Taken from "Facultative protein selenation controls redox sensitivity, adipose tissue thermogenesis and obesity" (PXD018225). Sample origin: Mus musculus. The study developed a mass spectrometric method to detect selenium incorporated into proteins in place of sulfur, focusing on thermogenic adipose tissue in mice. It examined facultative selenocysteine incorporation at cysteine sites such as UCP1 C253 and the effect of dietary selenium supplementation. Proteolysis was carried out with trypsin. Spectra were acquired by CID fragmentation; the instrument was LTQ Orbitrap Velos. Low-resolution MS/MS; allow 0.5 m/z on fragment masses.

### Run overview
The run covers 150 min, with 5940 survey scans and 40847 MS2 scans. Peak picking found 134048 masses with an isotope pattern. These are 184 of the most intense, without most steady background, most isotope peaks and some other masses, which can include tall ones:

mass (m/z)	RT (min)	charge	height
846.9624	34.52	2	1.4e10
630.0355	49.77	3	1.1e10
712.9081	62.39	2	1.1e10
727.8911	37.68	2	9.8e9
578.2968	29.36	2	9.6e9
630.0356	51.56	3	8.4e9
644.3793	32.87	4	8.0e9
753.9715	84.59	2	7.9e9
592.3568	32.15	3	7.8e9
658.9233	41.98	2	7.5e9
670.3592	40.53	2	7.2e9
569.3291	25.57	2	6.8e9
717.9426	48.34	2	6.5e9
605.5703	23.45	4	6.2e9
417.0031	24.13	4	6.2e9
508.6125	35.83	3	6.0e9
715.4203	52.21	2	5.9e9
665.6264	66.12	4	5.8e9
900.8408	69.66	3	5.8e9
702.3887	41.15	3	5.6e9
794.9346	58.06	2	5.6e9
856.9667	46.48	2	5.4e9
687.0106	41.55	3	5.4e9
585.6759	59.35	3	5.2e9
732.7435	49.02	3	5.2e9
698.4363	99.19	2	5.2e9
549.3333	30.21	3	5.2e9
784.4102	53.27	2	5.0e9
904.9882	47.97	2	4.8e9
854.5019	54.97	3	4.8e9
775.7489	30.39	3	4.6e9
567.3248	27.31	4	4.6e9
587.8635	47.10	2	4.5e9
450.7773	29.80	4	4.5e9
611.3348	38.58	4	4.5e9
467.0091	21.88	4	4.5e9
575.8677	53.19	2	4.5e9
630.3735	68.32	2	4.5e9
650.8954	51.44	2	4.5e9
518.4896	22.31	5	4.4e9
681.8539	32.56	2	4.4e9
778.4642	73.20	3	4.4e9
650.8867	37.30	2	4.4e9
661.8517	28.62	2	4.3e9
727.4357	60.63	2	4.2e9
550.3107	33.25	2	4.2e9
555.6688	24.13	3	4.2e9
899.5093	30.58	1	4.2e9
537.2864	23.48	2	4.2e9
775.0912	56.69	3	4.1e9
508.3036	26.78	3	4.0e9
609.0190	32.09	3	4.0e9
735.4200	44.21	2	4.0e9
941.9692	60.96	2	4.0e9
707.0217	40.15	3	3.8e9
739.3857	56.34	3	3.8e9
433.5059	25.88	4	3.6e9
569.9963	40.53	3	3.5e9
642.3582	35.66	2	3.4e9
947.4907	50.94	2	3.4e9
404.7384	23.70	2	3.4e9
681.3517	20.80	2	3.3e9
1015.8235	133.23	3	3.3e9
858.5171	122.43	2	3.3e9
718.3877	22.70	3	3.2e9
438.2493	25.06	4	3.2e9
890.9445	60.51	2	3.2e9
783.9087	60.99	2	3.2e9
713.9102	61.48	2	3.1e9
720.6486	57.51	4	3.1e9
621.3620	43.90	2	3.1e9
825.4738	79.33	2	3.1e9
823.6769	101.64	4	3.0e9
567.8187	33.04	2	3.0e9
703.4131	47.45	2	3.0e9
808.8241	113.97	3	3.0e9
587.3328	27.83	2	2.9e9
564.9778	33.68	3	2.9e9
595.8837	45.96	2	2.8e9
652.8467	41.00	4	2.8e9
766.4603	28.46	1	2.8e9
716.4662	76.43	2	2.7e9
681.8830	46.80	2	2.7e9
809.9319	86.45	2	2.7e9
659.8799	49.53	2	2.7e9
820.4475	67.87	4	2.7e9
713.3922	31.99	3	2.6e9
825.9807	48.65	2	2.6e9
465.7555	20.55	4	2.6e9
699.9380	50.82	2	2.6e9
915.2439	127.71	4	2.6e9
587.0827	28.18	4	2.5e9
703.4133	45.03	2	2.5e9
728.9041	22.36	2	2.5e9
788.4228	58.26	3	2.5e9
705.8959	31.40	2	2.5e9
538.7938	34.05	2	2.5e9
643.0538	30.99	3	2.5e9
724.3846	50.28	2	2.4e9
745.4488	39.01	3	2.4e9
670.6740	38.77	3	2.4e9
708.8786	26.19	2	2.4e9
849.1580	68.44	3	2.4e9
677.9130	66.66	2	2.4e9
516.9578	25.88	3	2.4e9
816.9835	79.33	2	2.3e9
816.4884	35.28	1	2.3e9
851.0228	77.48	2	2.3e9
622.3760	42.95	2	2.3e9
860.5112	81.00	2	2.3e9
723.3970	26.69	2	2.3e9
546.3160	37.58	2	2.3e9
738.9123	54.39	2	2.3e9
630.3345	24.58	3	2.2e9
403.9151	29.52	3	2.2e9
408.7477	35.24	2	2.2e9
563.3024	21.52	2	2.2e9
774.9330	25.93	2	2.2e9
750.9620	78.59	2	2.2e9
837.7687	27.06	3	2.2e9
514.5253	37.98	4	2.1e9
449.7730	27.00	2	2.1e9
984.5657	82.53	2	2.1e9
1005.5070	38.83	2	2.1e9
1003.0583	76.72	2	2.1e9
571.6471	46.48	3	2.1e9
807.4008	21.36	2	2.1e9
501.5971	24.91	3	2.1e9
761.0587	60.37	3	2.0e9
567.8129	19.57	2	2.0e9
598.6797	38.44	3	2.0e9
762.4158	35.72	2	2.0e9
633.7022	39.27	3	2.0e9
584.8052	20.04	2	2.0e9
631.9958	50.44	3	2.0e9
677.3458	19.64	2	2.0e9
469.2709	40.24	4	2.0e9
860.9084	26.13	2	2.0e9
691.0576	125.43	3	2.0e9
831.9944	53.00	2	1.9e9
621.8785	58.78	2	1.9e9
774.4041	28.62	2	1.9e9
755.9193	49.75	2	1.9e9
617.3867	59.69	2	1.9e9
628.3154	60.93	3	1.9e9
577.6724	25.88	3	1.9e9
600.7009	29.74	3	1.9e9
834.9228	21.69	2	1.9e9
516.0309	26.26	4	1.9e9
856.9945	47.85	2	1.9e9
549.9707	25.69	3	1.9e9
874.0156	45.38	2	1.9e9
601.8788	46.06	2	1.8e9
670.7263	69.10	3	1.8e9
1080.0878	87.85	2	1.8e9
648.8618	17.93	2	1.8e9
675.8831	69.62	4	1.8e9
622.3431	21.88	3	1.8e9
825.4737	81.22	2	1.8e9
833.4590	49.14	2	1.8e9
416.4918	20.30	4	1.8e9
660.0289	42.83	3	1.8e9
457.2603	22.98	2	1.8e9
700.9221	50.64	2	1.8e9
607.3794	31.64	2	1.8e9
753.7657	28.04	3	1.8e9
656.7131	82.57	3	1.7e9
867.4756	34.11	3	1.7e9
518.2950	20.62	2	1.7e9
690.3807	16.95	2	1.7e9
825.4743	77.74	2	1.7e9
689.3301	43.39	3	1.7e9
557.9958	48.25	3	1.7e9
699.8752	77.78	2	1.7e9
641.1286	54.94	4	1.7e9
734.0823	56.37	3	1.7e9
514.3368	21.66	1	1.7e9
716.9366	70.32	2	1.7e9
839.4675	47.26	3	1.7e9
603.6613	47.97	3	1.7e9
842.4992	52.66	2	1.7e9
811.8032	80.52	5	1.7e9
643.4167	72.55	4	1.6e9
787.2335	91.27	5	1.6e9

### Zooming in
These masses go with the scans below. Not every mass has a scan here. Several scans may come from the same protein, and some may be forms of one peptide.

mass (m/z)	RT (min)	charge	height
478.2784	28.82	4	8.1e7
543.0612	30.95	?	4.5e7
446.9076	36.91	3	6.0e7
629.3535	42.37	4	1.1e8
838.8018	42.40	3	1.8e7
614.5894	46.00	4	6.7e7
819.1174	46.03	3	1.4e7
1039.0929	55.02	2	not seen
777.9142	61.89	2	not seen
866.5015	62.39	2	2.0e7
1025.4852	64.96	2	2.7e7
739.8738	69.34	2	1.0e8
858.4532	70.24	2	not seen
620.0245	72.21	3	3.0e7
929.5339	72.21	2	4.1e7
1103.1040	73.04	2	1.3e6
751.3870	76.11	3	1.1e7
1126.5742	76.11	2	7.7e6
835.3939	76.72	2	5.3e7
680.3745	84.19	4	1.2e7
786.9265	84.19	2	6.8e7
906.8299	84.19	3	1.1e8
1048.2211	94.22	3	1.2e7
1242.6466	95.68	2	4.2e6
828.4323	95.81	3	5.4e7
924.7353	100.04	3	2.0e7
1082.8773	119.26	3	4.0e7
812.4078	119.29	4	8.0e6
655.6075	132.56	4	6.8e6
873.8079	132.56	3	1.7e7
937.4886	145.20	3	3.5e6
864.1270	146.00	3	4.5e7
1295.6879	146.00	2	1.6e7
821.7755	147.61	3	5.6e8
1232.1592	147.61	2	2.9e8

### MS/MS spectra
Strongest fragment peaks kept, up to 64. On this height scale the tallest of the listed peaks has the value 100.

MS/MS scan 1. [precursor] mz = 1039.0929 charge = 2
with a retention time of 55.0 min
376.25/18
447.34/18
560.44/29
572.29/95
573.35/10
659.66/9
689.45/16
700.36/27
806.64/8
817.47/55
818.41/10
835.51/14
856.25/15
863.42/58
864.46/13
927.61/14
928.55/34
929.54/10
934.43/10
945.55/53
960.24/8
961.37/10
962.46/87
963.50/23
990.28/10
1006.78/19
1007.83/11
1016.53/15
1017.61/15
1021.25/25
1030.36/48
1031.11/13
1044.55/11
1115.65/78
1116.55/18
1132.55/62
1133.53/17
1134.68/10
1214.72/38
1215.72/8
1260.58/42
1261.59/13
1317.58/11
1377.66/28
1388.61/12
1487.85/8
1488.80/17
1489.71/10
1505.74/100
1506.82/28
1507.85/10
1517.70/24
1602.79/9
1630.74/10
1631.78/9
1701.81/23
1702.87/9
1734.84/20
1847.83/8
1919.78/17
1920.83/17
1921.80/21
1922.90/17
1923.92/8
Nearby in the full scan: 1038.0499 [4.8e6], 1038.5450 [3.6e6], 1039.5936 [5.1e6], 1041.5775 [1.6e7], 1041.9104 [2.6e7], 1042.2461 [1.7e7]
Match: (tmt)-INDQYVAVQGAELAK(tmt)
Estimated confidence: 99%
From: Transmembrane protein 168 (Tmem168, Q91VX9)
Identified fragments:
  376.25 y1
  447.34 y2
  560.44 y3
  689.45 y4
  817.47 y6
  945.55 y7
  1044.55 y8
  1115.65 y9
  1214.72 y10
  1377.66 y11
  1505.74 y12
  1734.84 y14
  572.29 b3
  700.36 b4
  863.42 b5
  962.46 b6
  1132.55 b8
  1260.58 b9
  1317.58 b10
  1388.61 b11
  1517.70 b12
  1630.74 b13
  1701.81 b14
  927.61 y7-H2O
  1487.85 y12-H2O
  1488.80 y12-NH3
  1016.53 b7-NH3
  835.51 a5
  934.43 a6
  1602.79 y13-H2O or a13
  1030.36 p-H2O^2
  573.35 b3 iso1
  818.41 y6 iso1
  864.46 b5 iso1
  963.50 b6 iso1
  1116.55 y9 iso1
  1133.53 b8 iso1
  1215.72 y10 iso1
  1261.59 b9 iso1
  1489.71 y12-NH3 iso1
  1506.82 y12 iso1
  1631.78 b13 iso1
  1702.87 b14 iso1

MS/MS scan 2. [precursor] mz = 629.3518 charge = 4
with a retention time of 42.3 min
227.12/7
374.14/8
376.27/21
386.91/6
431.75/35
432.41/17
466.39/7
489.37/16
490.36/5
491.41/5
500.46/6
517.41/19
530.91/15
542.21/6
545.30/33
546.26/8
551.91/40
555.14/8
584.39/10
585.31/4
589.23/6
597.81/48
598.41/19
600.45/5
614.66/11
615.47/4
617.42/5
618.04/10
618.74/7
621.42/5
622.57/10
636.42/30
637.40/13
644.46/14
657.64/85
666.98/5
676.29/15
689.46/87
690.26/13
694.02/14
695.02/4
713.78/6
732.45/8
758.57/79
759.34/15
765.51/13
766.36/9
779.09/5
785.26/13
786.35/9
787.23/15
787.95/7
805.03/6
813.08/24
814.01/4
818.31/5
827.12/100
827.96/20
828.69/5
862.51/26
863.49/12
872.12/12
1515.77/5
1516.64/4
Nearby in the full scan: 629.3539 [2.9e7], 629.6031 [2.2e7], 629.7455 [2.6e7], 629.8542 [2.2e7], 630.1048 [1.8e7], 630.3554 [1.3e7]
Match: (tmt)-VSEARPSTMVVEHPEFLK(tmt)
Estimated confidence: 99%
From: Gelsolin (Gsn, P13020)
Identified fragments:
  376.27 y1
  489.37 y2
  636.42 y3
  765.51 y4
  862.51 y5
  431.75 y5^2
  500.46 y6^2
  614.66 y8^2
  872.12 y13^2
  657.64 y15^3
  545.30 b3
  386.91 b5^2
  644.46 b10^2
  694.02 b11^2
  1515.77 b12
  758.57 b12^2
  827.12 b13^2
  551.91 b13^3
  676.29 b16^3
  598.41 b4-H2O
  517.41 a3
  490.36 y2 iso1
  546.26 b3 iso1
  637.40 y3 iso1
  863.49 y5 iso1
  1516.64 b12 iso1

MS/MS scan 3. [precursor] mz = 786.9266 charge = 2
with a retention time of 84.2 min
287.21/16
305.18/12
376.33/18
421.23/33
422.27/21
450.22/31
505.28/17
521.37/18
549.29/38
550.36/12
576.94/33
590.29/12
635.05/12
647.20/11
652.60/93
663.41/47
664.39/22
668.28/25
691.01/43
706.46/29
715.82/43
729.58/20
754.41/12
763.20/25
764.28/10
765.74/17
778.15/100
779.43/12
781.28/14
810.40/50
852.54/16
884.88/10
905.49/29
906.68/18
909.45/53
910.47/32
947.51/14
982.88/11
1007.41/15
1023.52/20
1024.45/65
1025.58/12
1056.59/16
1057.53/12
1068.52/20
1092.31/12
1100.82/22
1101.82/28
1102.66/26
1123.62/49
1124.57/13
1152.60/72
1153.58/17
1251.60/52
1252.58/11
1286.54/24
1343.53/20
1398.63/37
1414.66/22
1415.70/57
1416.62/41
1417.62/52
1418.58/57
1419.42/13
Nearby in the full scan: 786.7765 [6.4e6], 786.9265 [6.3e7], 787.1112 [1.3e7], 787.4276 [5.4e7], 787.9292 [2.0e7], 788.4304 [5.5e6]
Match: (tmt)-GYVNFVNEVFR
Estimated confidence: 99%
From: Ral GTPase-activating protein subunit alpha-2 (Ralgapa2, A3KGS3)
Identified fragments:
  421.23 y3
  910.47 y7
  1024.45 y8
  1123.62 y9
  1286.54 y10
  287.21 b1
  450.22 b2
  549.29 b3
  663.41 b4
  810.40 b5
  909.45 b6
  1023.52 b7
  1152.60 b8
  1251.60 b9
  1398.63 b10
  305.18 y2-NH3
  521.37 a3
  778.15 p-H2O^2
  1025.58 y8 iso1
  1124.57 y9 iso1
  1153.58 b8 iso1
  1252.58 b9 iso1

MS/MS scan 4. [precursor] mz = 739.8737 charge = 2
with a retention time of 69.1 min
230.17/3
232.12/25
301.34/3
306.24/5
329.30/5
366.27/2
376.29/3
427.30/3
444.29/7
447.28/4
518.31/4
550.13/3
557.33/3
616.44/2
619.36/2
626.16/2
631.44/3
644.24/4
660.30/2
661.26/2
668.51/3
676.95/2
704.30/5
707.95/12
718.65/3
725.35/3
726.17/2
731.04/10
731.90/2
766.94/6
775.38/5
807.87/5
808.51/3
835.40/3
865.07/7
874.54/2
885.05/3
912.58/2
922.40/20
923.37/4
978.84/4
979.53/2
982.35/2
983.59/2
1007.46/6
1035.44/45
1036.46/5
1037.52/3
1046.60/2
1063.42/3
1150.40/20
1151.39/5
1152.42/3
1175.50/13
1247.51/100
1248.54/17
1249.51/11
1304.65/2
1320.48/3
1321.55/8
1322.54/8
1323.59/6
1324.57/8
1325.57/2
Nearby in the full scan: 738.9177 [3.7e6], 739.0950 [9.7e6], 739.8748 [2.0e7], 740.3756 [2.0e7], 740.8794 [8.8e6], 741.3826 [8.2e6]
Match: (tmt)-VSC(nem)MFIPDGR
Estimated confidence: 99%
From: Thioredoxin-interacting protein (Txnip, Q8BG60)
Identified fragments:
  232.12 y2
  444.29 y4
  557.33 y5
  704.30 y6
  835.40 y7
  1063.42 y8
  1150.40 y9
  329.30 b1
  644.24 b3
  775.38 b4
  922.40 b5
  1035.44 b6
  1247.51 b8
  1304.65 b9
  301.34 a1
  616.44 a3
  1007.46 a6
  731.04 p-H2O^2
  923.37 b5 iso1
  1036.46 b6 iso1
  1151.39 y9 iso1
  1248.54 b8 iso1

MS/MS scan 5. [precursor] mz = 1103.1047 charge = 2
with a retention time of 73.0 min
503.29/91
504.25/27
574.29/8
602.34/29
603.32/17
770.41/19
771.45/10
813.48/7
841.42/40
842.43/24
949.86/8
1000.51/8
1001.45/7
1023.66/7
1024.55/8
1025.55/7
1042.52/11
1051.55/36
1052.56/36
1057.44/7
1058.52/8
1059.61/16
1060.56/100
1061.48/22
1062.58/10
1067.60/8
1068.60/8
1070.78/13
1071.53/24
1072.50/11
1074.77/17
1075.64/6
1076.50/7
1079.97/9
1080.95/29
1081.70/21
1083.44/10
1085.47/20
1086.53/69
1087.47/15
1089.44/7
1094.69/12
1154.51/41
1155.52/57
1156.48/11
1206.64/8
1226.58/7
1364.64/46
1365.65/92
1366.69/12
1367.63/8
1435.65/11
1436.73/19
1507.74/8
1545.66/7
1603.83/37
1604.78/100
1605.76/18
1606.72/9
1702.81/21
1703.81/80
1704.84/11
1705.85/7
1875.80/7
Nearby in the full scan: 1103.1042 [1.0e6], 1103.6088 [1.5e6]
Match: (tmt)-TGDVPAAPLPGPPNITMATR
Estimated confidence: 90%
From: Serine/threonine-protein phosphatase 4 regulatory subunit 1 (Ppp4r1, Q8K2V1)
Identified fragments:
  1000.51 y9
  1057.44 y10
  1154.51 y11
  1364.64 y13
  1435.65 y14
  1603.83 y16
  1702.81 y17
  503.29 b3
  602.34 b4
  770.41 b6
  841.42 b7
  1051.55 b9
  574.29 a4
  813.48 a7
  1023.66 a9
  504.25 b3 iso1
  771.45 b6 iso1
  842.43 b7 iso1

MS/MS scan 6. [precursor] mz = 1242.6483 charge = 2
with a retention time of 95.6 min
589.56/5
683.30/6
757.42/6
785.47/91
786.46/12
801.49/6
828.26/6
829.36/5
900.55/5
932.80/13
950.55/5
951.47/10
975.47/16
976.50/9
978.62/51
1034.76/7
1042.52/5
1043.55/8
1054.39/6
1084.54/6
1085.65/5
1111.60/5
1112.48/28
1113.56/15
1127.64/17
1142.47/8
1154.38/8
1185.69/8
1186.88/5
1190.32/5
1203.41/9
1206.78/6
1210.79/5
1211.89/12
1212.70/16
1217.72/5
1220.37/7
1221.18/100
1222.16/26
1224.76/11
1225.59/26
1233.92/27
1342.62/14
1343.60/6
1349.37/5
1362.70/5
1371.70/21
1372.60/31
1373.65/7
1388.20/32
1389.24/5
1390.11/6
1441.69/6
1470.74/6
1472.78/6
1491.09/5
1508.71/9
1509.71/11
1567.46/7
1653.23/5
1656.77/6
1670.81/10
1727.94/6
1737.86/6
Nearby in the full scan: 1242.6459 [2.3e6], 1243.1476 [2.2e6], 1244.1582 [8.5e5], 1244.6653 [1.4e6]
Match: (tmt)-GVNWAAFHPTMPLIVSGADDR picked at isotope +1
Estimated confidence: 75%
From: Coatomer subunit alpha (Copa, Q8CIE6), if the peptide is right
Identified fragments:
  1042.52 y10
  1371.70 y13
  1508.71 y14
  757.42 b5
  975.47 b7
  1112.48 b8
  1441.69 b11
  932.80 b15^2
  1084.54 a8
  1233.92 p-NH3^2
  976.50 b7 iso1
  1113.56 b8 iso1

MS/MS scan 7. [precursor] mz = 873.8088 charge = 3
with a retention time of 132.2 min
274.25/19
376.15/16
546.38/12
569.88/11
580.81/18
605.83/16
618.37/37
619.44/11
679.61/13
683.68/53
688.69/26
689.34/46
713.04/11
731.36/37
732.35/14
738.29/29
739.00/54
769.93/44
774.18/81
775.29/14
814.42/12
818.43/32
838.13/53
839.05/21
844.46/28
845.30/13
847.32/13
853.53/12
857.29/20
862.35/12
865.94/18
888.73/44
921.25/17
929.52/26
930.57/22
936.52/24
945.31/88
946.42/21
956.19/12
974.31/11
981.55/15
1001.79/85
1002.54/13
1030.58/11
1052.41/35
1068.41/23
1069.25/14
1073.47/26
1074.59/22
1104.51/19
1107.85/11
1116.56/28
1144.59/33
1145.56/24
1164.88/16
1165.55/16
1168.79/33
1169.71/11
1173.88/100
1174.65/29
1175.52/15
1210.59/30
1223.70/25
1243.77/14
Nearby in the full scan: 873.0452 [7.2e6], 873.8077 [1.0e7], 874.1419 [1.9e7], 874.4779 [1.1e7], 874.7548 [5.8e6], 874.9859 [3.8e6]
Match: (tmt)-RTGDAISVMSEVAQTLLTQDVR
Estimated confidence: 99%
From: 1-acyl-sn-glycerol-3-phosphate acyltransferase alpha (Agpat1, O35083)
Identified fragments:
  274.25 y2
  618.37 y5
  731.36 y6
  844.46 y7
  1073.47 y9
  1144.59 y10
  1243.77 y11
  580.81 b9^2
  689.34 b11^2
  738.29 b12^2
  774.18 b13^2
  838.13 b14^2
  1001.79 b17^2
  1052.41 b18^2
  1116.56 b19^2
  1173.88 b20^2
  888.73 b15^2 or y16^2
  619.44 y5 iso1
  732.35 y6 iso1
  845.30 y7 iso1
  1074.59 y9 iso1
  1145.56 y10 iso1

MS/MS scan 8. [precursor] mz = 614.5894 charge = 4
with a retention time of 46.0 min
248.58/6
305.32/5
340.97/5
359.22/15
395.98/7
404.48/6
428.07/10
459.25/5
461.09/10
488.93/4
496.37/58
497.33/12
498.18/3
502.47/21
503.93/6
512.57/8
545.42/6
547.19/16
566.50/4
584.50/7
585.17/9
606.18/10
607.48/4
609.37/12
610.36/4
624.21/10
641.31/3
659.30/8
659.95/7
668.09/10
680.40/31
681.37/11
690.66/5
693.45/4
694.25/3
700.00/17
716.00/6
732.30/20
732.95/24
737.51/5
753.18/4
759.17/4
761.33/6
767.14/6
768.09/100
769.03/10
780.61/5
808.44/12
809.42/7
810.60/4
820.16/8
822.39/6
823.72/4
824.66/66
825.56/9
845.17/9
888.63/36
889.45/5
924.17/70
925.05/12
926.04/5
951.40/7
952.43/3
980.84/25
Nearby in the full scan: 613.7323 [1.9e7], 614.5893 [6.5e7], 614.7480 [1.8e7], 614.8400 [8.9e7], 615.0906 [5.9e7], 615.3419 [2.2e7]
Match: (tmt)-SAAFSEEQRVEALQAIHLAR
Estimated confidence: 99%
From: Peroxisome assembly protein 26 (Pex26, Q8BGI5)
Identified fragments:
  359.22 y3
  496.37 y4
  609.37 y5
  680.40 y6
  808.44 y7
  502.47 y13^3
  459.25 b3
  606.18 b4
  693.45 b5
  822.39 b6
  951.40 b7
  668.09 b10^2
  732.30 b11^2
  768.09 b12^2
  824.66 b13^2
  888.63 b14^2
  924.17 b15^2
  980.84 b16^2
  700.00 b17^3
  659.30 b10-NH3^2 or b10-H2O^2
  497.33 y4 iso1
  610.36 y5 iso1
  681.37 y6 iso1
  809.42 y7 iso1
  952.43 b7 iso1

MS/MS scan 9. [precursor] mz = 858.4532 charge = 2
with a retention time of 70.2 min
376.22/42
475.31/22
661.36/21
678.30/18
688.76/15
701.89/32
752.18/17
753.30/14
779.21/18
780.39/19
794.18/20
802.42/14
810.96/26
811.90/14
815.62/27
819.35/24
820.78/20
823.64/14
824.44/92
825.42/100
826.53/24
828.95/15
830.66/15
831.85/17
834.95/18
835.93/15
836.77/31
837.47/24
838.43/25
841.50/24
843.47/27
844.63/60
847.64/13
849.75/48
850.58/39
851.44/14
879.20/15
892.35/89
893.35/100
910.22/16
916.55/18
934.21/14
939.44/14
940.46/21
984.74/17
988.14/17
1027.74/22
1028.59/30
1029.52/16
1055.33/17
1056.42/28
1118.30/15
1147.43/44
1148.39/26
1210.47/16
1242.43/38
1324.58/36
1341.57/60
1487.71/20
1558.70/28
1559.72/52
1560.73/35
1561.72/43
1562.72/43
Match: (tmt)-YGC(nem)VDYWVK(tmt)
Estimated confidence: 90%
From: Thioredoxin-interacting protein (Txnip, Q8BG60)
Identified fragments:
  376.22 y1
  475.31 y2
  661.36 y3
  824.44 y4
  939.44 y5
  678.30 b3
  892.35 b5
  1055.33 b6
  849.75 p-H2O^2

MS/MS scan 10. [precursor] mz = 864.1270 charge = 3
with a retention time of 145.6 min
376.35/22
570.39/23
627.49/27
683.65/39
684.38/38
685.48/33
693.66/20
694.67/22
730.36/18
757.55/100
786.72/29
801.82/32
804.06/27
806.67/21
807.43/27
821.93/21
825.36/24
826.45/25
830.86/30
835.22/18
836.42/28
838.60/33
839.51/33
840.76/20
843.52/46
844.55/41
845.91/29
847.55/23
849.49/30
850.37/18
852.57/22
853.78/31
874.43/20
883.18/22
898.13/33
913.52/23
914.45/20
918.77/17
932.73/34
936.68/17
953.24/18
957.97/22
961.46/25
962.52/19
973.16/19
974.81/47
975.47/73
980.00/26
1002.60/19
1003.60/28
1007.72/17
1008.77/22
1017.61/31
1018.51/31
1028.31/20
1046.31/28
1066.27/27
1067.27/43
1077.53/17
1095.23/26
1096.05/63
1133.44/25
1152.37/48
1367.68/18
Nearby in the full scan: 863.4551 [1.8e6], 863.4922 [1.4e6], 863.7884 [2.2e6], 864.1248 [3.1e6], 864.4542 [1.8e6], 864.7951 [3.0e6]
Match: (tmt)-IQVPNC(nem)DEIFYAGTGNLLLR
Estimated confidence: 90%
From: Coatomer subunit alpha (Copa, Q8CIE6)
Identified fragments:
  786.72 y7
  843.52 y8
  1077.53 y10
  570.39 b3
  757.55 b10^2
  874.43 b12^2
  1152.37 b18^2
  826.45 y8-NH3
  973.16 b15-H2O^2

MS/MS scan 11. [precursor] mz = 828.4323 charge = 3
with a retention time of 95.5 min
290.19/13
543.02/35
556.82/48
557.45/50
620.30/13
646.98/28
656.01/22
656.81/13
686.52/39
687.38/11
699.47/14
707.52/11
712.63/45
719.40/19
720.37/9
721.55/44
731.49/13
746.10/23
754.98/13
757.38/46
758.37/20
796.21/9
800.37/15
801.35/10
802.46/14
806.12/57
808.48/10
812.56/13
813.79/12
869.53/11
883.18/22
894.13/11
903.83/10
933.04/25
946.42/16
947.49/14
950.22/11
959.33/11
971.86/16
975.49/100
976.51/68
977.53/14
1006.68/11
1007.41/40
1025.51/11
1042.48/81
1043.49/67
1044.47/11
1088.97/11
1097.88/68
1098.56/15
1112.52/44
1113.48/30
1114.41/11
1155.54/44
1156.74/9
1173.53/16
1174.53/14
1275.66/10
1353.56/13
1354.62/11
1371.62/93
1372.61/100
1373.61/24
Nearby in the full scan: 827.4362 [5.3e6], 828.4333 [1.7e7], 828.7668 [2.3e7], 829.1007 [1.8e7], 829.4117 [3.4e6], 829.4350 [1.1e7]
Match: (tmt)-GVNWAAFHPTMPLIVSGADDR
Estimated confidence: 99%
From: Coatomer subunit alpha (Copa, Q8CIE6)
Identified fragments:
  290.19 y2
  620.30 y6
  719.40 y7
  1042.48 y10
  1173.53 y11
  1371.62 y13
  686.52 y13^2
  754.98 y14^2
  757.38 b5
  975.49 b7
  1112.52 b8
  556.82 b8^2
  656.01 b10^2
  721.55 b11^2
  883.18 b14^2
  1097.88 b19^2
  1155.54 b20^2
  1025.51 y10-NH3
  646.98 b10-H2O^2
  800.37 a6
  720.37 y7 iso1
  758.37 b5 iso1
  976.51 b7 iso1
  1043.49 y10 iso1
  1113.48 b8 iso1
  1174.53 y11 iso1
  1372.61 y13 iso1

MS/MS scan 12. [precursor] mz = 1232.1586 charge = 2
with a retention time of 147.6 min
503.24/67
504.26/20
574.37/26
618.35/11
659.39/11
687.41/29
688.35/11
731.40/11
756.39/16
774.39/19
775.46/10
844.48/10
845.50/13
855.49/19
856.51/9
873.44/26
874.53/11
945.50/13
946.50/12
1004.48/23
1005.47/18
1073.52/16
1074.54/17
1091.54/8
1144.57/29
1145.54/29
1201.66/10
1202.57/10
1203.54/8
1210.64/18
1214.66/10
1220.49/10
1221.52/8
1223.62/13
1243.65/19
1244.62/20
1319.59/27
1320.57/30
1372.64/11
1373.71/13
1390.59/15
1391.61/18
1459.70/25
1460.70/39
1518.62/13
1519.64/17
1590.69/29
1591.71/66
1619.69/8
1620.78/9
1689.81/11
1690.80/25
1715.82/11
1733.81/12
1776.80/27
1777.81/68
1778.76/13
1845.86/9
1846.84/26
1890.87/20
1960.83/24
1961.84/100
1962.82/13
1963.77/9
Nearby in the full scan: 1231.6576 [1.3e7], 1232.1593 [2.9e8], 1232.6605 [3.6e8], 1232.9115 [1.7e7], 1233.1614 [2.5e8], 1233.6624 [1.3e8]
Against scan 7, the neutral mass is about 156.10 Da lighter. The peaks in common include that scan's y5, y6, y7, y10 and y11.
Match: (tmt)-TGDAISVMSEVAQTLLTQDVR
Estimated confidence: 99%
From: 1-acyl-sn-glycerol-3-phosphate acyltransferase alpha (Agpat1, O35083)
Identified fragments:
  618.35 y5
  731.40 y6
  844.48 y7
  945.50 y8
  1144.57 y10
  1243.65 y11
  1459.70 y13
  1590.69 y14
  1689.81 y15
  1776.80 y16
  503.24 b3
  574.37 b4
  687.41 b5
  774.39 b6
  873.44 b7
  1004.48 b8
  1091.54 b9
  1220.49 b10
  1319.59 b11
  1390.59 b12
  1518.62 b13
  1619.69 b14
  1845.86 b16
  756.39 b6-H2O
  855.49 b7-H2O
  1715.82 b15-NH3
  659.39 a5
  845.50 y15^2 or a7
  1073.52 y9 or b9-H2O
  1372.64 y12 or b12-H2O
  504.26 b3 iso1
  688.35 b5 iso1
  775.46 b6 iso1
  856.51 b7-H2O iso1
  874.53 b7 iso1
  1005.47 b8 iso1
  1221.52 b10 iso1
  1620.78 b14 iso1

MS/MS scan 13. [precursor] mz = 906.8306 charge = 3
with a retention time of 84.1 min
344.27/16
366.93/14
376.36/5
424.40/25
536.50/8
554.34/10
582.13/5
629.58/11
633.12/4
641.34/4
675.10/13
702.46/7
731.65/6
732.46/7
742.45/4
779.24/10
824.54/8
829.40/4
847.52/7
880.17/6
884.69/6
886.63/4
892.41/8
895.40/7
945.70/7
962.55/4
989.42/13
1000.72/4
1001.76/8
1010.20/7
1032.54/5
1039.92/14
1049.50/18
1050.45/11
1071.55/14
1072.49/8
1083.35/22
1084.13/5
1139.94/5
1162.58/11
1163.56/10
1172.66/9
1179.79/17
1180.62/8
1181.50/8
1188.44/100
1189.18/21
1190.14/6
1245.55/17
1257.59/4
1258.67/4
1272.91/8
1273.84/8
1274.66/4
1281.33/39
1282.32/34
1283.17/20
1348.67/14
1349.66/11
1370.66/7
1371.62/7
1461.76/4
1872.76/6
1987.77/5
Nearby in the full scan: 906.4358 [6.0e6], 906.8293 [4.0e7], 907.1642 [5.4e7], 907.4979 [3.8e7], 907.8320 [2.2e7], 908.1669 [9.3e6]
Match: (tmt)-NPLSTSNQWLWISDDTVRK(tmt)
Estimated confidence: 99%
From: Ubiquitin carboxyl-terminal hydrolase 30 (Usp30, Q3UN04)
Identified fragments:
  376.36 y1
  732.46 y4
  366.93 y4^2
  847.52 y5
  424.40 y5^2
  962.55 y6
  1049.50 y7
  1162.58 y8
  1348.67 y9
  675.10 y9^2
  1461.76 y10
  731.65 y10^2
  824.54 y11^2
  945.70 y13^2
  989.42 y14^2
  1039.92 y15^2
  1083.35 y16^2
  1188.44 y18^2
  344.27 b1
  554.34 b3
  641.34 b4
  742.45 b5
  829.40 b6
  1071.55 b8
  1257.59 b9
  629.58 b9^2
  1370.66 b10
  779.24 b11^2
  1032.54 y7-NH3
  1050.45 y7 iso1
  1072.49 b8 iso1
  1349.66 y9 iso1
  1371.62 b10 iso1

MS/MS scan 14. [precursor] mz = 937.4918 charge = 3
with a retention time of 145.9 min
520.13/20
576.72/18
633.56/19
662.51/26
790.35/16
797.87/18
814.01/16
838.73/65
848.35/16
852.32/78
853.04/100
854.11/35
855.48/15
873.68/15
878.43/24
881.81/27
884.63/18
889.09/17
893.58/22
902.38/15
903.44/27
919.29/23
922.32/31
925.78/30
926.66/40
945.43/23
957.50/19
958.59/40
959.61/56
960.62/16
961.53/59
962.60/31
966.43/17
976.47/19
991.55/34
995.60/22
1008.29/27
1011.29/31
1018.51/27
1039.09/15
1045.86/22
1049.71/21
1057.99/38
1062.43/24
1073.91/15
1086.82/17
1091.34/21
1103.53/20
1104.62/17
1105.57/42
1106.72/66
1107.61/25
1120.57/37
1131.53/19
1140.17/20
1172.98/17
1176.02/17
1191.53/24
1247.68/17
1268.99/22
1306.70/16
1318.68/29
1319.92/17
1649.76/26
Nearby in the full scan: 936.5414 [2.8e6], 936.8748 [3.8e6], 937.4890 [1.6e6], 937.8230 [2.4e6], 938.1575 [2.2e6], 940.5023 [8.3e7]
Match: (tmt)-NDFQ(deam)LIGIQDGYLSLLQDSGEVR
Estimated confidence: 45%
Runners-up: (tmt)-N(deam)DFQLIGIQDGYLSLLQDSGEVR, 40%
Too few site-determining ions to place the modification firmly.
From: Eukaryotic translation initiation factor 5A-1 (Eif5a, P63242)
Identified fragments, assuming the first:
  662.51 y6
  790.35 y7
  903.44 y8
  1103.53 y10
  925.78 y17^2
  848.35 b5
  961.53 b6
  1018.51 b7
  1131.53 b8
  797.87 b12^2
  1011.29 b16^2
  1176.02 b19^2
  1268.99 b21^2
  1318.68 b22^2
  962.60 b6 iso1
  1104.62 y10 iso1

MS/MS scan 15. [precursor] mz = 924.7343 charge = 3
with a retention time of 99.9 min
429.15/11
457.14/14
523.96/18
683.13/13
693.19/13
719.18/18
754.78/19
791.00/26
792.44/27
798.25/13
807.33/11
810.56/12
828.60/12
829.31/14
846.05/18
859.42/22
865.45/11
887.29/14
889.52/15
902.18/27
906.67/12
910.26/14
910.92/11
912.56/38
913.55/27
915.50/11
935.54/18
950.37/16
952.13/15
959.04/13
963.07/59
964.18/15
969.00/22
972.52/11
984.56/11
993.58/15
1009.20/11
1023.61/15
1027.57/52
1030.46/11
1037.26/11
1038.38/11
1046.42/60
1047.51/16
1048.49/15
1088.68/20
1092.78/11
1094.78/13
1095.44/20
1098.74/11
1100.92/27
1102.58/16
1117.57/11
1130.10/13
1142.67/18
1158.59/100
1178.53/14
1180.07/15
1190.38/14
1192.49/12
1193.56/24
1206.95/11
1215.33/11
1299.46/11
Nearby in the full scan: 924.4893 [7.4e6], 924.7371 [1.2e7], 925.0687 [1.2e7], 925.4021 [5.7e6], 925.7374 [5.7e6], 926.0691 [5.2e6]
Match: (ac)-ADDLDFETGDAGASATFPM(ox)QC(nem)SALR
Estimated confidence: 90%
From: Eukaryotic translation initiation factor 5A-1 (Eif5a, P63242)
Identified fragments:
  1046.42 y8
  1193.56 y9
  791.00 y14^2
  963.07 y18^2
  1027.57 y19^2
  1100.92 y20^2
  1158.59 y21^2
  1215.33 y22^2
  457.14 b4
  719.18 b6
  1192.49 b11
  1299.46 b24^2
  429.15 y4-NH3 or a4
  912.56 y17^2 or b18^2
  1047.51 y8 iso1

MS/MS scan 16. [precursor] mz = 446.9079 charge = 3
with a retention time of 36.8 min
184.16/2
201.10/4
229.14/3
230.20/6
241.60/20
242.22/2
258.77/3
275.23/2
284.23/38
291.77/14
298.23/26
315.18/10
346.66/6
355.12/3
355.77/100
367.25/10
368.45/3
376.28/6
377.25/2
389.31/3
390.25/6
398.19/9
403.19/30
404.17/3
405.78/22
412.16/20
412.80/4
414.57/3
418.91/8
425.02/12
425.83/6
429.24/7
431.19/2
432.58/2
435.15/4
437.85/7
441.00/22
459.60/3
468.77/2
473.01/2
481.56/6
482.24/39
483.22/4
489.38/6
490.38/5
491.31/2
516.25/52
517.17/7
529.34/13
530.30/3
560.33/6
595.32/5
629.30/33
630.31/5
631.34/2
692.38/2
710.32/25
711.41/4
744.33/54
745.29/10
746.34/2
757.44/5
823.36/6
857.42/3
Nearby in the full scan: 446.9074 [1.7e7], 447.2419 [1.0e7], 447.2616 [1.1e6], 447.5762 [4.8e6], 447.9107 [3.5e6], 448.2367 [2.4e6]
Match: (tmt)-HDLDLIC(nem)R
Estimated confidence: 99%
From: Serine/threonine-protein phosphatase PP1-beta catalytic subunit (Ppp1cb, P62141) (or a close relative)
Identified fragments:
  403.19 y2
  516.25 y3
  629.30 y4
  315.18 y4^2
  744.33 y5
  857.42 y6
  429.24 y6^2
  367.25 b1
  482.24 b2
  241.60 b2^2
  595.32 b3
  298.23 b3^2
  710.32 b4
  355.77 b4^2
  823.36 b5
  412.16 b5^2
  468.77 b6^2
  692.38 b4-H2O
  441.00 p-H2O^3
  368.45 b1 iso1
  404.17 y2 iso1
  483.22 b2 iso1
  517.17 y3 iso1
  630.31 y4 iso1
  711.41 b4 iso1
  745.29 y5 iso1

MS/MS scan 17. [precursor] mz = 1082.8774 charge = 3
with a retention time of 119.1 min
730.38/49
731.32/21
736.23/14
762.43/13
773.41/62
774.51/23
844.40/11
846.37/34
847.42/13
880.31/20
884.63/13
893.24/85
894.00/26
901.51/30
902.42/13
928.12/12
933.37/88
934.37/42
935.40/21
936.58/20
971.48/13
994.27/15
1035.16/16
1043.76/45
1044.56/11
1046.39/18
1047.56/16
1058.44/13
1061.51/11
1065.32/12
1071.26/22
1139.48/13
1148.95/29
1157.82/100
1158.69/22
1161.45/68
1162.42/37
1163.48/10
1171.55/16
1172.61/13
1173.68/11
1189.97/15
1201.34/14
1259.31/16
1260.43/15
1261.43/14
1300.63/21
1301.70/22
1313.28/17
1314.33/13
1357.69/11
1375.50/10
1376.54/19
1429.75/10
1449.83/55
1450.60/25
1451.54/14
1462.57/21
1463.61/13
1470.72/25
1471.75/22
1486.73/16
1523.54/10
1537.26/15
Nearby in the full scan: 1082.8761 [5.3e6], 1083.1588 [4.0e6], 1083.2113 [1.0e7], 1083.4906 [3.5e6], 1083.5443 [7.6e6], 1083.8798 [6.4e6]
Match: (tmt)-TQSNLPTSLEGLSNLSDVDLSC(nem)NDLTR
Estimated confidence: 99%
From: Protein flightless-1 homolog (Flii, Q9JJ28)
Identified fragments:
  846.37 y6
  933.37 y7
  1046.39 y8
  1161.45 y9
  1375.50 y11
  1462.57 y12
  773.41 b5
  971.48 b7
  1058.44 b8
  1171.55 b9
  1300.63 b10
  1357.69 b11
  1470.72 b12
  893.24 b15^2
  1043.76 b18^2
  1157.82 b20^2
  1201.34 b21^2
  1429.75 b24^2
  1449.83 y26-H2O^2
  774.51 b5 iso1
  847.42 y6 iso1
  934.37 y7 iso1
  1162.42 y9 iso1
  1172.61 b9 iso1
  1463.61 y12 iso1
  1471.75 b12 iso1

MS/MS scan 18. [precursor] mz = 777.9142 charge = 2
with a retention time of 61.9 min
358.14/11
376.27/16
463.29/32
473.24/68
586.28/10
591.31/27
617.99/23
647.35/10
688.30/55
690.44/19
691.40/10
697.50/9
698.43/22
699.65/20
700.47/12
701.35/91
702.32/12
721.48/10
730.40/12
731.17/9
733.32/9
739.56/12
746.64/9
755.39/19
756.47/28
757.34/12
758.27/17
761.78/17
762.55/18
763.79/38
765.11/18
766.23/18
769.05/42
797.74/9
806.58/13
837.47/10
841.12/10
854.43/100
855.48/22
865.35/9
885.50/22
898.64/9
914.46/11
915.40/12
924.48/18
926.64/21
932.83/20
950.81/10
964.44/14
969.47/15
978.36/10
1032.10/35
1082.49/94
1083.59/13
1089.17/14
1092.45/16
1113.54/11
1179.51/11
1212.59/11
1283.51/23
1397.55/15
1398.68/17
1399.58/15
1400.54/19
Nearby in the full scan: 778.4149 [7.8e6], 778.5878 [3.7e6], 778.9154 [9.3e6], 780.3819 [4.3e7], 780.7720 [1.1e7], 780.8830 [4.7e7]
Match: (tmt)-GADIDALC(nem)VAPR
Estimated confidence: 99%
From: Poly(A) polymerase alpha (Papola, Q61183) (or a close relative)
Identified fragments:
  854.43 y7
  969.47 y8
  1082.49 y9
  358.14 b2
  473.24 b3
  586.28 b4
  701.35 b5
  885.50 b7
  1113.54 b8
  1212.59 b9
  1283.51 b10
  769.05 p-H2O^2
  702.32 b5 iso1
  855.48 y7 iso1
  1083.59 y9 iso1

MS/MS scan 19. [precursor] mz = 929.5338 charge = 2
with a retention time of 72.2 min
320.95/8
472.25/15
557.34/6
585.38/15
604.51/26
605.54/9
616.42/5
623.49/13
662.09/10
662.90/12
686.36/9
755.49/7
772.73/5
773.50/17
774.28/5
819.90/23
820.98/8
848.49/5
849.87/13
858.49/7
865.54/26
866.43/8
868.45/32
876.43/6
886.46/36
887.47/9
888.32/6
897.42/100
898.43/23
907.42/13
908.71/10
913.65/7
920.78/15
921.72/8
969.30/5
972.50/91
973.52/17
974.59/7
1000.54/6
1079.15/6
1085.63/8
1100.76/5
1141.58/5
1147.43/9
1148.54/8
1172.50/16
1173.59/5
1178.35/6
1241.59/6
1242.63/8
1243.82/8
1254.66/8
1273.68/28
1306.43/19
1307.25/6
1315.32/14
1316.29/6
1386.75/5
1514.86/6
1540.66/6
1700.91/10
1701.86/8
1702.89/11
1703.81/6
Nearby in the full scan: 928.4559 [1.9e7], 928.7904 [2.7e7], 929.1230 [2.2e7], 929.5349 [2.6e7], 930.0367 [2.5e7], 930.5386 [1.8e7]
Match: (tmt)-NQLTSLPSAIC(nem)K(tmt)
Estimated confidence: 99%
From: Protein flightless-1 homolog (Flii, Q9JJ28)
Identified fragments:
  972.50 y6
  1085.63 y7
  1172.50 y8
  1273.68 y9
  1386.75 y10
  1514.86 y11
  472.25 b2
  585.38 b3
  686.36 b4
  773.50 b5
  886.46 b6
  1141.58 b9
  1254.66 b10
  755.49 b5-H2O
  868.45 b6-H2O
  557.34 a3
  920.78 p-H2O^2
  887.47 b6 iso1
  973.52 y6 iso1
  1173.59 y8 iso1

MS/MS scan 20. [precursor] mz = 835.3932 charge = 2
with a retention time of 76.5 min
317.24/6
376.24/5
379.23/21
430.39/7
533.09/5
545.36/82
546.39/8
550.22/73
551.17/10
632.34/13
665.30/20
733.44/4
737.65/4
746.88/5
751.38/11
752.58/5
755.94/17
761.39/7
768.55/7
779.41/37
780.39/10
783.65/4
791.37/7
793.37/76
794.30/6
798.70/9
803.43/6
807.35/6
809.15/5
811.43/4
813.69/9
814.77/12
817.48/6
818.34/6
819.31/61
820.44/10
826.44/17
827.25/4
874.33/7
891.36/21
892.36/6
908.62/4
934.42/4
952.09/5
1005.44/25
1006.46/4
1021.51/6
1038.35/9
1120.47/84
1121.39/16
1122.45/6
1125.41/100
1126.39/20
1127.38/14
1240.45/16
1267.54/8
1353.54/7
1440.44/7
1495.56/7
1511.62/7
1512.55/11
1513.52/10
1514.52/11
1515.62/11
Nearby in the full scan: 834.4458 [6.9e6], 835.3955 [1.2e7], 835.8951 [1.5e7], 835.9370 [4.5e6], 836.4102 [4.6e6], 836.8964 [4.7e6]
Match: (tmt)-SLDSFPEDFC(nem)R
Estimated confidence: 99%
From: N-terminal kinase-like protein (Scyl1, Q9EQC5)
Identified fragments:
  550.22 y3
  665.30 y4
  891.36 y6
  1038.35 y7
  1125.41 y8
  1240.45 y9
  1353.54 y10
  317.24 b1
  430.39 b2
  545.36 b3
  632.34 b4
  779.41 b5
  1005.44 b7
  1120.47 b8
  1267.54 b9
  1495.56 b10
  874.33 y6-NH3
  1021.51 y7-NH3
  761.39 b5-H2O
  751.38 a5
  826.44 p-H2O^2
  546.39 b3 iso1
  551.17 y3 iso1
  780.39 b5 iso1
  892.36 y6 iso1
  1006.46 b7 iso1
  1121.39 b8 iso1
  1126.39 y8 iso1

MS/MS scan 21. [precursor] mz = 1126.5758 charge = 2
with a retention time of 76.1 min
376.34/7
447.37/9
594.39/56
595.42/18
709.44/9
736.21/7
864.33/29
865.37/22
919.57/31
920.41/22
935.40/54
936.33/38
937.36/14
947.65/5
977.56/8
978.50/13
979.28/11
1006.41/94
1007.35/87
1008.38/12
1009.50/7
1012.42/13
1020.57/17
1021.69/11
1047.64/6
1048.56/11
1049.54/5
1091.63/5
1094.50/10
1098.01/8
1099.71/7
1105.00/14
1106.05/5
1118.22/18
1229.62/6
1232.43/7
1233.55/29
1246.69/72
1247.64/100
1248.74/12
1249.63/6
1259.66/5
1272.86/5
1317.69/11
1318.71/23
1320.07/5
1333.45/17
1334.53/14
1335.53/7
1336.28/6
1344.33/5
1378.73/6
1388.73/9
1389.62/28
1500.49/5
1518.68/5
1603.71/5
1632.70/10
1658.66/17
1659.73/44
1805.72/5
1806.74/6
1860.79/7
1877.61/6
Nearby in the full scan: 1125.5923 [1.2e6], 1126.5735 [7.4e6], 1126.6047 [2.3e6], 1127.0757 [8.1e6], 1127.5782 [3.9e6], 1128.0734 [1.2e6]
Match: (tmt)-YC(nem)NEAAPETPLDFAK(tmt)
Estimated confidence: 99%
From: Nucleolar complex protein 3 homolog (Noc3l, Q8VI84)
Identified fragments:
  376.34 y1
  447.37 y2
  594.39 y3
  709.44 y4
  919.57 y6
  1020.57 y7
  1246.69 y9
  1317.69 y10
  1388.73 y11
  864.33 b4
  935.40 b5
  1006.41 b6
  1232.43 b8
  1333.45 b9
  1658.66 b12
  1805.72 b13
  1229.62 y9-NH3
  978.50 a6
  595.42 y3 iso1
  920.41 y6 iso1
  936.33 b5 iso1
  1021.69 y7 iso1
  1334.53 b9 iso1
  1806.74 b13 iso1

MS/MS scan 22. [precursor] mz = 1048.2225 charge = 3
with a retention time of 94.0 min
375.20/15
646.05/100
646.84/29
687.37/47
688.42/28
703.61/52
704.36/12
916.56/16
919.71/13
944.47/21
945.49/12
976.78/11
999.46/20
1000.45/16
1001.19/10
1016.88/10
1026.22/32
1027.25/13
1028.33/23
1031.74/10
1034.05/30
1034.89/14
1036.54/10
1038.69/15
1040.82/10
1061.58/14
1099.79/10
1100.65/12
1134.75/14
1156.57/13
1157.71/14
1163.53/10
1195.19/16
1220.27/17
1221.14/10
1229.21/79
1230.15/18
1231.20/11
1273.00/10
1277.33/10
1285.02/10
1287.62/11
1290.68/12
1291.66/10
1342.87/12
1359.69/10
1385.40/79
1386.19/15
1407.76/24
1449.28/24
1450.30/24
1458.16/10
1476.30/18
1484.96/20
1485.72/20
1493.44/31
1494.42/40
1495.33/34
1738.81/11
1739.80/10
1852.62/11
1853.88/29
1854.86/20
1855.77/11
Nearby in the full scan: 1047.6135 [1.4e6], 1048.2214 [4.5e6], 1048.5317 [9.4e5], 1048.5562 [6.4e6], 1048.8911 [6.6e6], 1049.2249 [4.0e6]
Match: (tmt)-TIQDGTVVLMATYDDGATK(tmt)LTDEAR
Estimated confidence: 90%
From: Protein FAM3C (Fam3c, Q91VU0)
Identified fragments:
  375.20 y3
  1061.58 y7
  1290.68 y10
  646.05 y10^2
  703.61 y11^2
  687.37 b4
  944.47 b7
  1156.57 b9
  1287.62 b10
  1449.28 b23^2
  1484.96 b24^2
  916.56 a7
  688.42 b4 iso1
  945.49 b7 iso1
  1291.66 y10 iso1

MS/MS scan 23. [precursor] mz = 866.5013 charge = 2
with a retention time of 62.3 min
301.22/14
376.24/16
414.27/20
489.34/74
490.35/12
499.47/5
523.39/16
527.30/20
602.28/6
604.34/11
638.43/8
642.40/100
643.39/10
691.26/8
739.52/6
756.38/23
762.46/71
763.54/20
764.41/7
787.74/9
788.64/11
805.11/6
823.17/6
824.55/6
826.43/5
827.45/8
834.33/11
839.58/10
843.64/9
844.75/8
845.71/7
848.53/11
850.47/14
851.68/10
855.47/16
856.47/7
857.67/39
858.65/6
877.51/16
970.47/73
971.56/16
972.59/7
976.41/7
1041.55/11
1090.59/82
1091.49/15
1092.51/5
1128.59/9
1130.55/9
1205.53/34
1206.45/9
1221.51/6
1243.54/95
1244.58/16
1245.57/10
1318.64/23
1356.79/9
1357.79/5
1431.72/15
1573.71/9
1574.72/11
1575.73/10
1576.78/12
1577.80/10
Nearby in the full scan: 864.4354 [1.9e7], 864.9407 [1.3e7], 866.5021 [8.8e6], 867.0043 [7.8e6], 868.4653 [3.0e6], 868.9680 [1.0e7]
Match: (tmt)-ALLDNVDASDLK(tmt)
Estimated confidence: 99%
From: Ral GTPase-activating protein subunit alpha-2 (Ralgapa2, A3KGS3)
Identified fragments:
  376.24 y1
  489.34 y2
  604.34 y3
  691.26 y4
  762.46 y5
  877.51 y6
  976.41 y7
  1090.59 y8
  1205.53 y9
  1318.64 y10
  1431.72 y11
  301.22 b1
  414.27 b2
  527.30 b3
  642.40 b4
  756.38 b5
  855.47 b6
  970.47 b7
  1041.55 b8
  1128.59 b9
  1243.54 b10
  1356.79 b11
  739.52 b5-NH3
  499.47 a3
  827.45 a6
  857.67 p-H2O^2
  490.35 y2 iso1
  643.39 b4 iso1
  763.54 y5 iso1
  856.47 b6 iso1
  971.56 b7 iso1
  1091.49 y8 iso1
  1206.45 y9 iso1
  1244.58 b10 iso1
  1357.79 b11 iso1

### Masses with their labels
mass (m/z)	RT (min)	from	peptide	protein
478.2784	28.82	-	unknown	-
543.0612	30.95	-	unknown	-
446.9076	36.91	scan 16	(tmt)-HDLDLIC(nem)R	Ppp1cb (or a close relative)
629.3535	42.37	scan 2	(tmt)-VSEARPSTMVVEHPEFLK(tmt)	Gsn
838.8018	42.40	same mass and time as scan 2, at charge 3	(tmt)-VSEARPSTMVVEHPEFLK(tmt)	Gsn
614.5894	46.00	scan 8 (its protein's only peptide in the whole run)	(tmt)-SAAFSEEQRVEALQAIHLAR	Pex26 (rests on one peptide)
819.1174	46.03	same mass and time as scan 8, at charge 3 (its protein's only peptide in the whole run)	(tmt)-SAAFSEEQRVEALQAIHLAR	Pex26 (rests on one peptide)
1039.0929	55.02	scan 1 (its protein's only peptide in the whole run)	(tmt)-INDQYVAVQGAELAK(tmt)	Tmem168 (rests on one peptide)
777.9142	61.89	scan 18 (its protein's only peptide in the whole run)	(tmt)-GADIDALC(nem)VAPR	Papola (or a close relative) (rests on one peptide)
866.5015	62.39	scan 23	(tmt)-ALLDNVDASDLK(tmt)	Ralgapa2
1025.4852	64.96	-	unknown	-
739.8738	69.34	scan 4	(tmt)-VSC(nem)MFIPDGR	Txnip
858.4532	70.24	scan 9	(tmt)-YGC(nem)VDYWVK(tmt)	Txnip
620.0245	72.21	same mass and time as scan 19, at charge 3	(tmt)-NQLTSLPSAIC(nem)K(tmt)	Flii
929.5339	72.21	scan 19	(tmt)-NQLTSLPSAIC(nem)K(tmt)	Flii
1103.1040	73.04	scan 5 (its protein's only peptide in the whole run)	(tmt)-TGDVPAAPLPGPPNITMATR	Ppp4r1 (rests on one peptide)
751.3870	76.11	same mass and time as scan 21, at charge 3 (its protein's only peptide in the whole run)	(tmt)-YC(nem)NEAAPETPLDFAK(tmt)	Noc3l (rests on one peptide)
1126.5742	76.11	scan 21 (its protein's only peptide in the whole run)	(tmt)-YC(nem)NEAAPETPLDFAK(tmt)	Noc3l (rests on one peptide)
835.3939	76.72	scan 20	(tmt)-SLDSFPEDFC(nem)R	Scyl1
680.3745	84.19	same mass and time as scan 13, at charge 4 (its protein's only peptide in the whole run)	(tmt)-NPLSTSNQWLWISDDTVRK(tmt)	Usp30 (rests on one peptide)
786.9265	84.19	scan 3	(tmt)-GYVNFVNEVFR	Ralgapa2
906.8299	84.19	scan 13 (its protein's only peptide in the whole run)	(tmt)-NPLSTSNQWLWISDDTVRK(tmt)	Usp30 (rests on one peptide)
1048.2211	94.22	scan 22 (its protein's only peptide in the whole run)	(tmt)-TIQDGTVVLMATYDDGATK(tmt)LTDEAR	Fam3c (rests on one peptide)
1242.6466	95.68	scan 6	(tmt)-GVNWAAFHPTMPLIVSGADDR picked at isotope +1 (uncertain)	Copa, if the peptide is right
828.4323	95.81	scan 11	(tmt)-GVNWAAFHPTMPLIVSGADDR	Copa
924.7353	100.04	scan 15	(ac)-ADDLDFETGDAGASATFPM(ox)QC(nem)SALR	Eif5a
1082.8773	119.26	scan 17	(tmt)-TQSNLPTSLEGLSNLSDVDLSC(nem)NDLTR	Flii
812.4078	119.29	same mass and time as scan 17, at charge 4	(tmt)-TQSNLPTSLEGLSNLSDVDLSC(nem)NDLTR	Flii
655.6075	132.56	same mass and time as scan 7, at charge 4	(tmt)-RTGDAISVMSEVAQTLLTQDVR	Agpat1
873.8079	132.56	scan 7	(tmt)-RTGDAISVMSEVAQTLLTQDVR	Agpat1
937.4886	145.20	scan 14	(tmt)-NDFQ(deam)LIGIQDGYLSLLQDSGEVR (site uncertain)	Eif5a
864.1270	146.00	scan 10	(tmt)-IQVPNC(nem)DEIFYAGTGNLLLR	Copa
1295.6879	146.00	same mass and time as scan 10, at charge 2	(tmt)-IQVPNC(nem)DEIFYAGTGNLLLR	Copa
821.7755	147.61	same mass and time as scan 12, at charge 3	(tmt)-TGDAISVMSEVAQTLLTQDVR	Agpat1
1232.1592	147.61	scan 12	(tmt)-TGDAISVMSEVAQTLLTQDVR	Agpat1

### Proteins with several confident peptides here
- Scans 3 and 23: 2 peptides of Ral GTPase-activating protein subunit alpha-2 (Ralgapa2, A3KGS3). These scans cover residues 33-44 and 400-410 of its 1872 residues.
- Scans 4 and 9: 2 peptides of Thioredoxin-interacting protein (Txnip, Q8BG60). These scans cover residues 119-127 and 169-178 of its 397 residues.
- Scans 7 and 12: 2 peptides of 1-acyl-sn-glycerol-3-phosphate acyltransferase alpha (Agpat1, O35083). These scans cover residues 148-169 of its 285 residues.
- Scans 10 and 11: 2 peptides of Coatomer subunit alpha (Copa, Q8CIE6). These scans cover residues 207-227 and 448-467 of its 1224 residues. Scan 6 may belong here too.
- Scans 14 and 15: 2 peptides of Eukaryotic translation initiation factor 5A-1 (Eif5a, P63242). These scans cover residues 2-26 and 87-109 of its 154 residues.
- Scans 17 and 19: 2 peptides of Protein flightless-1 homolog (Flii, Q9JJ28). These scans cover residues 211-237 and 279-290 of its 1271 residues.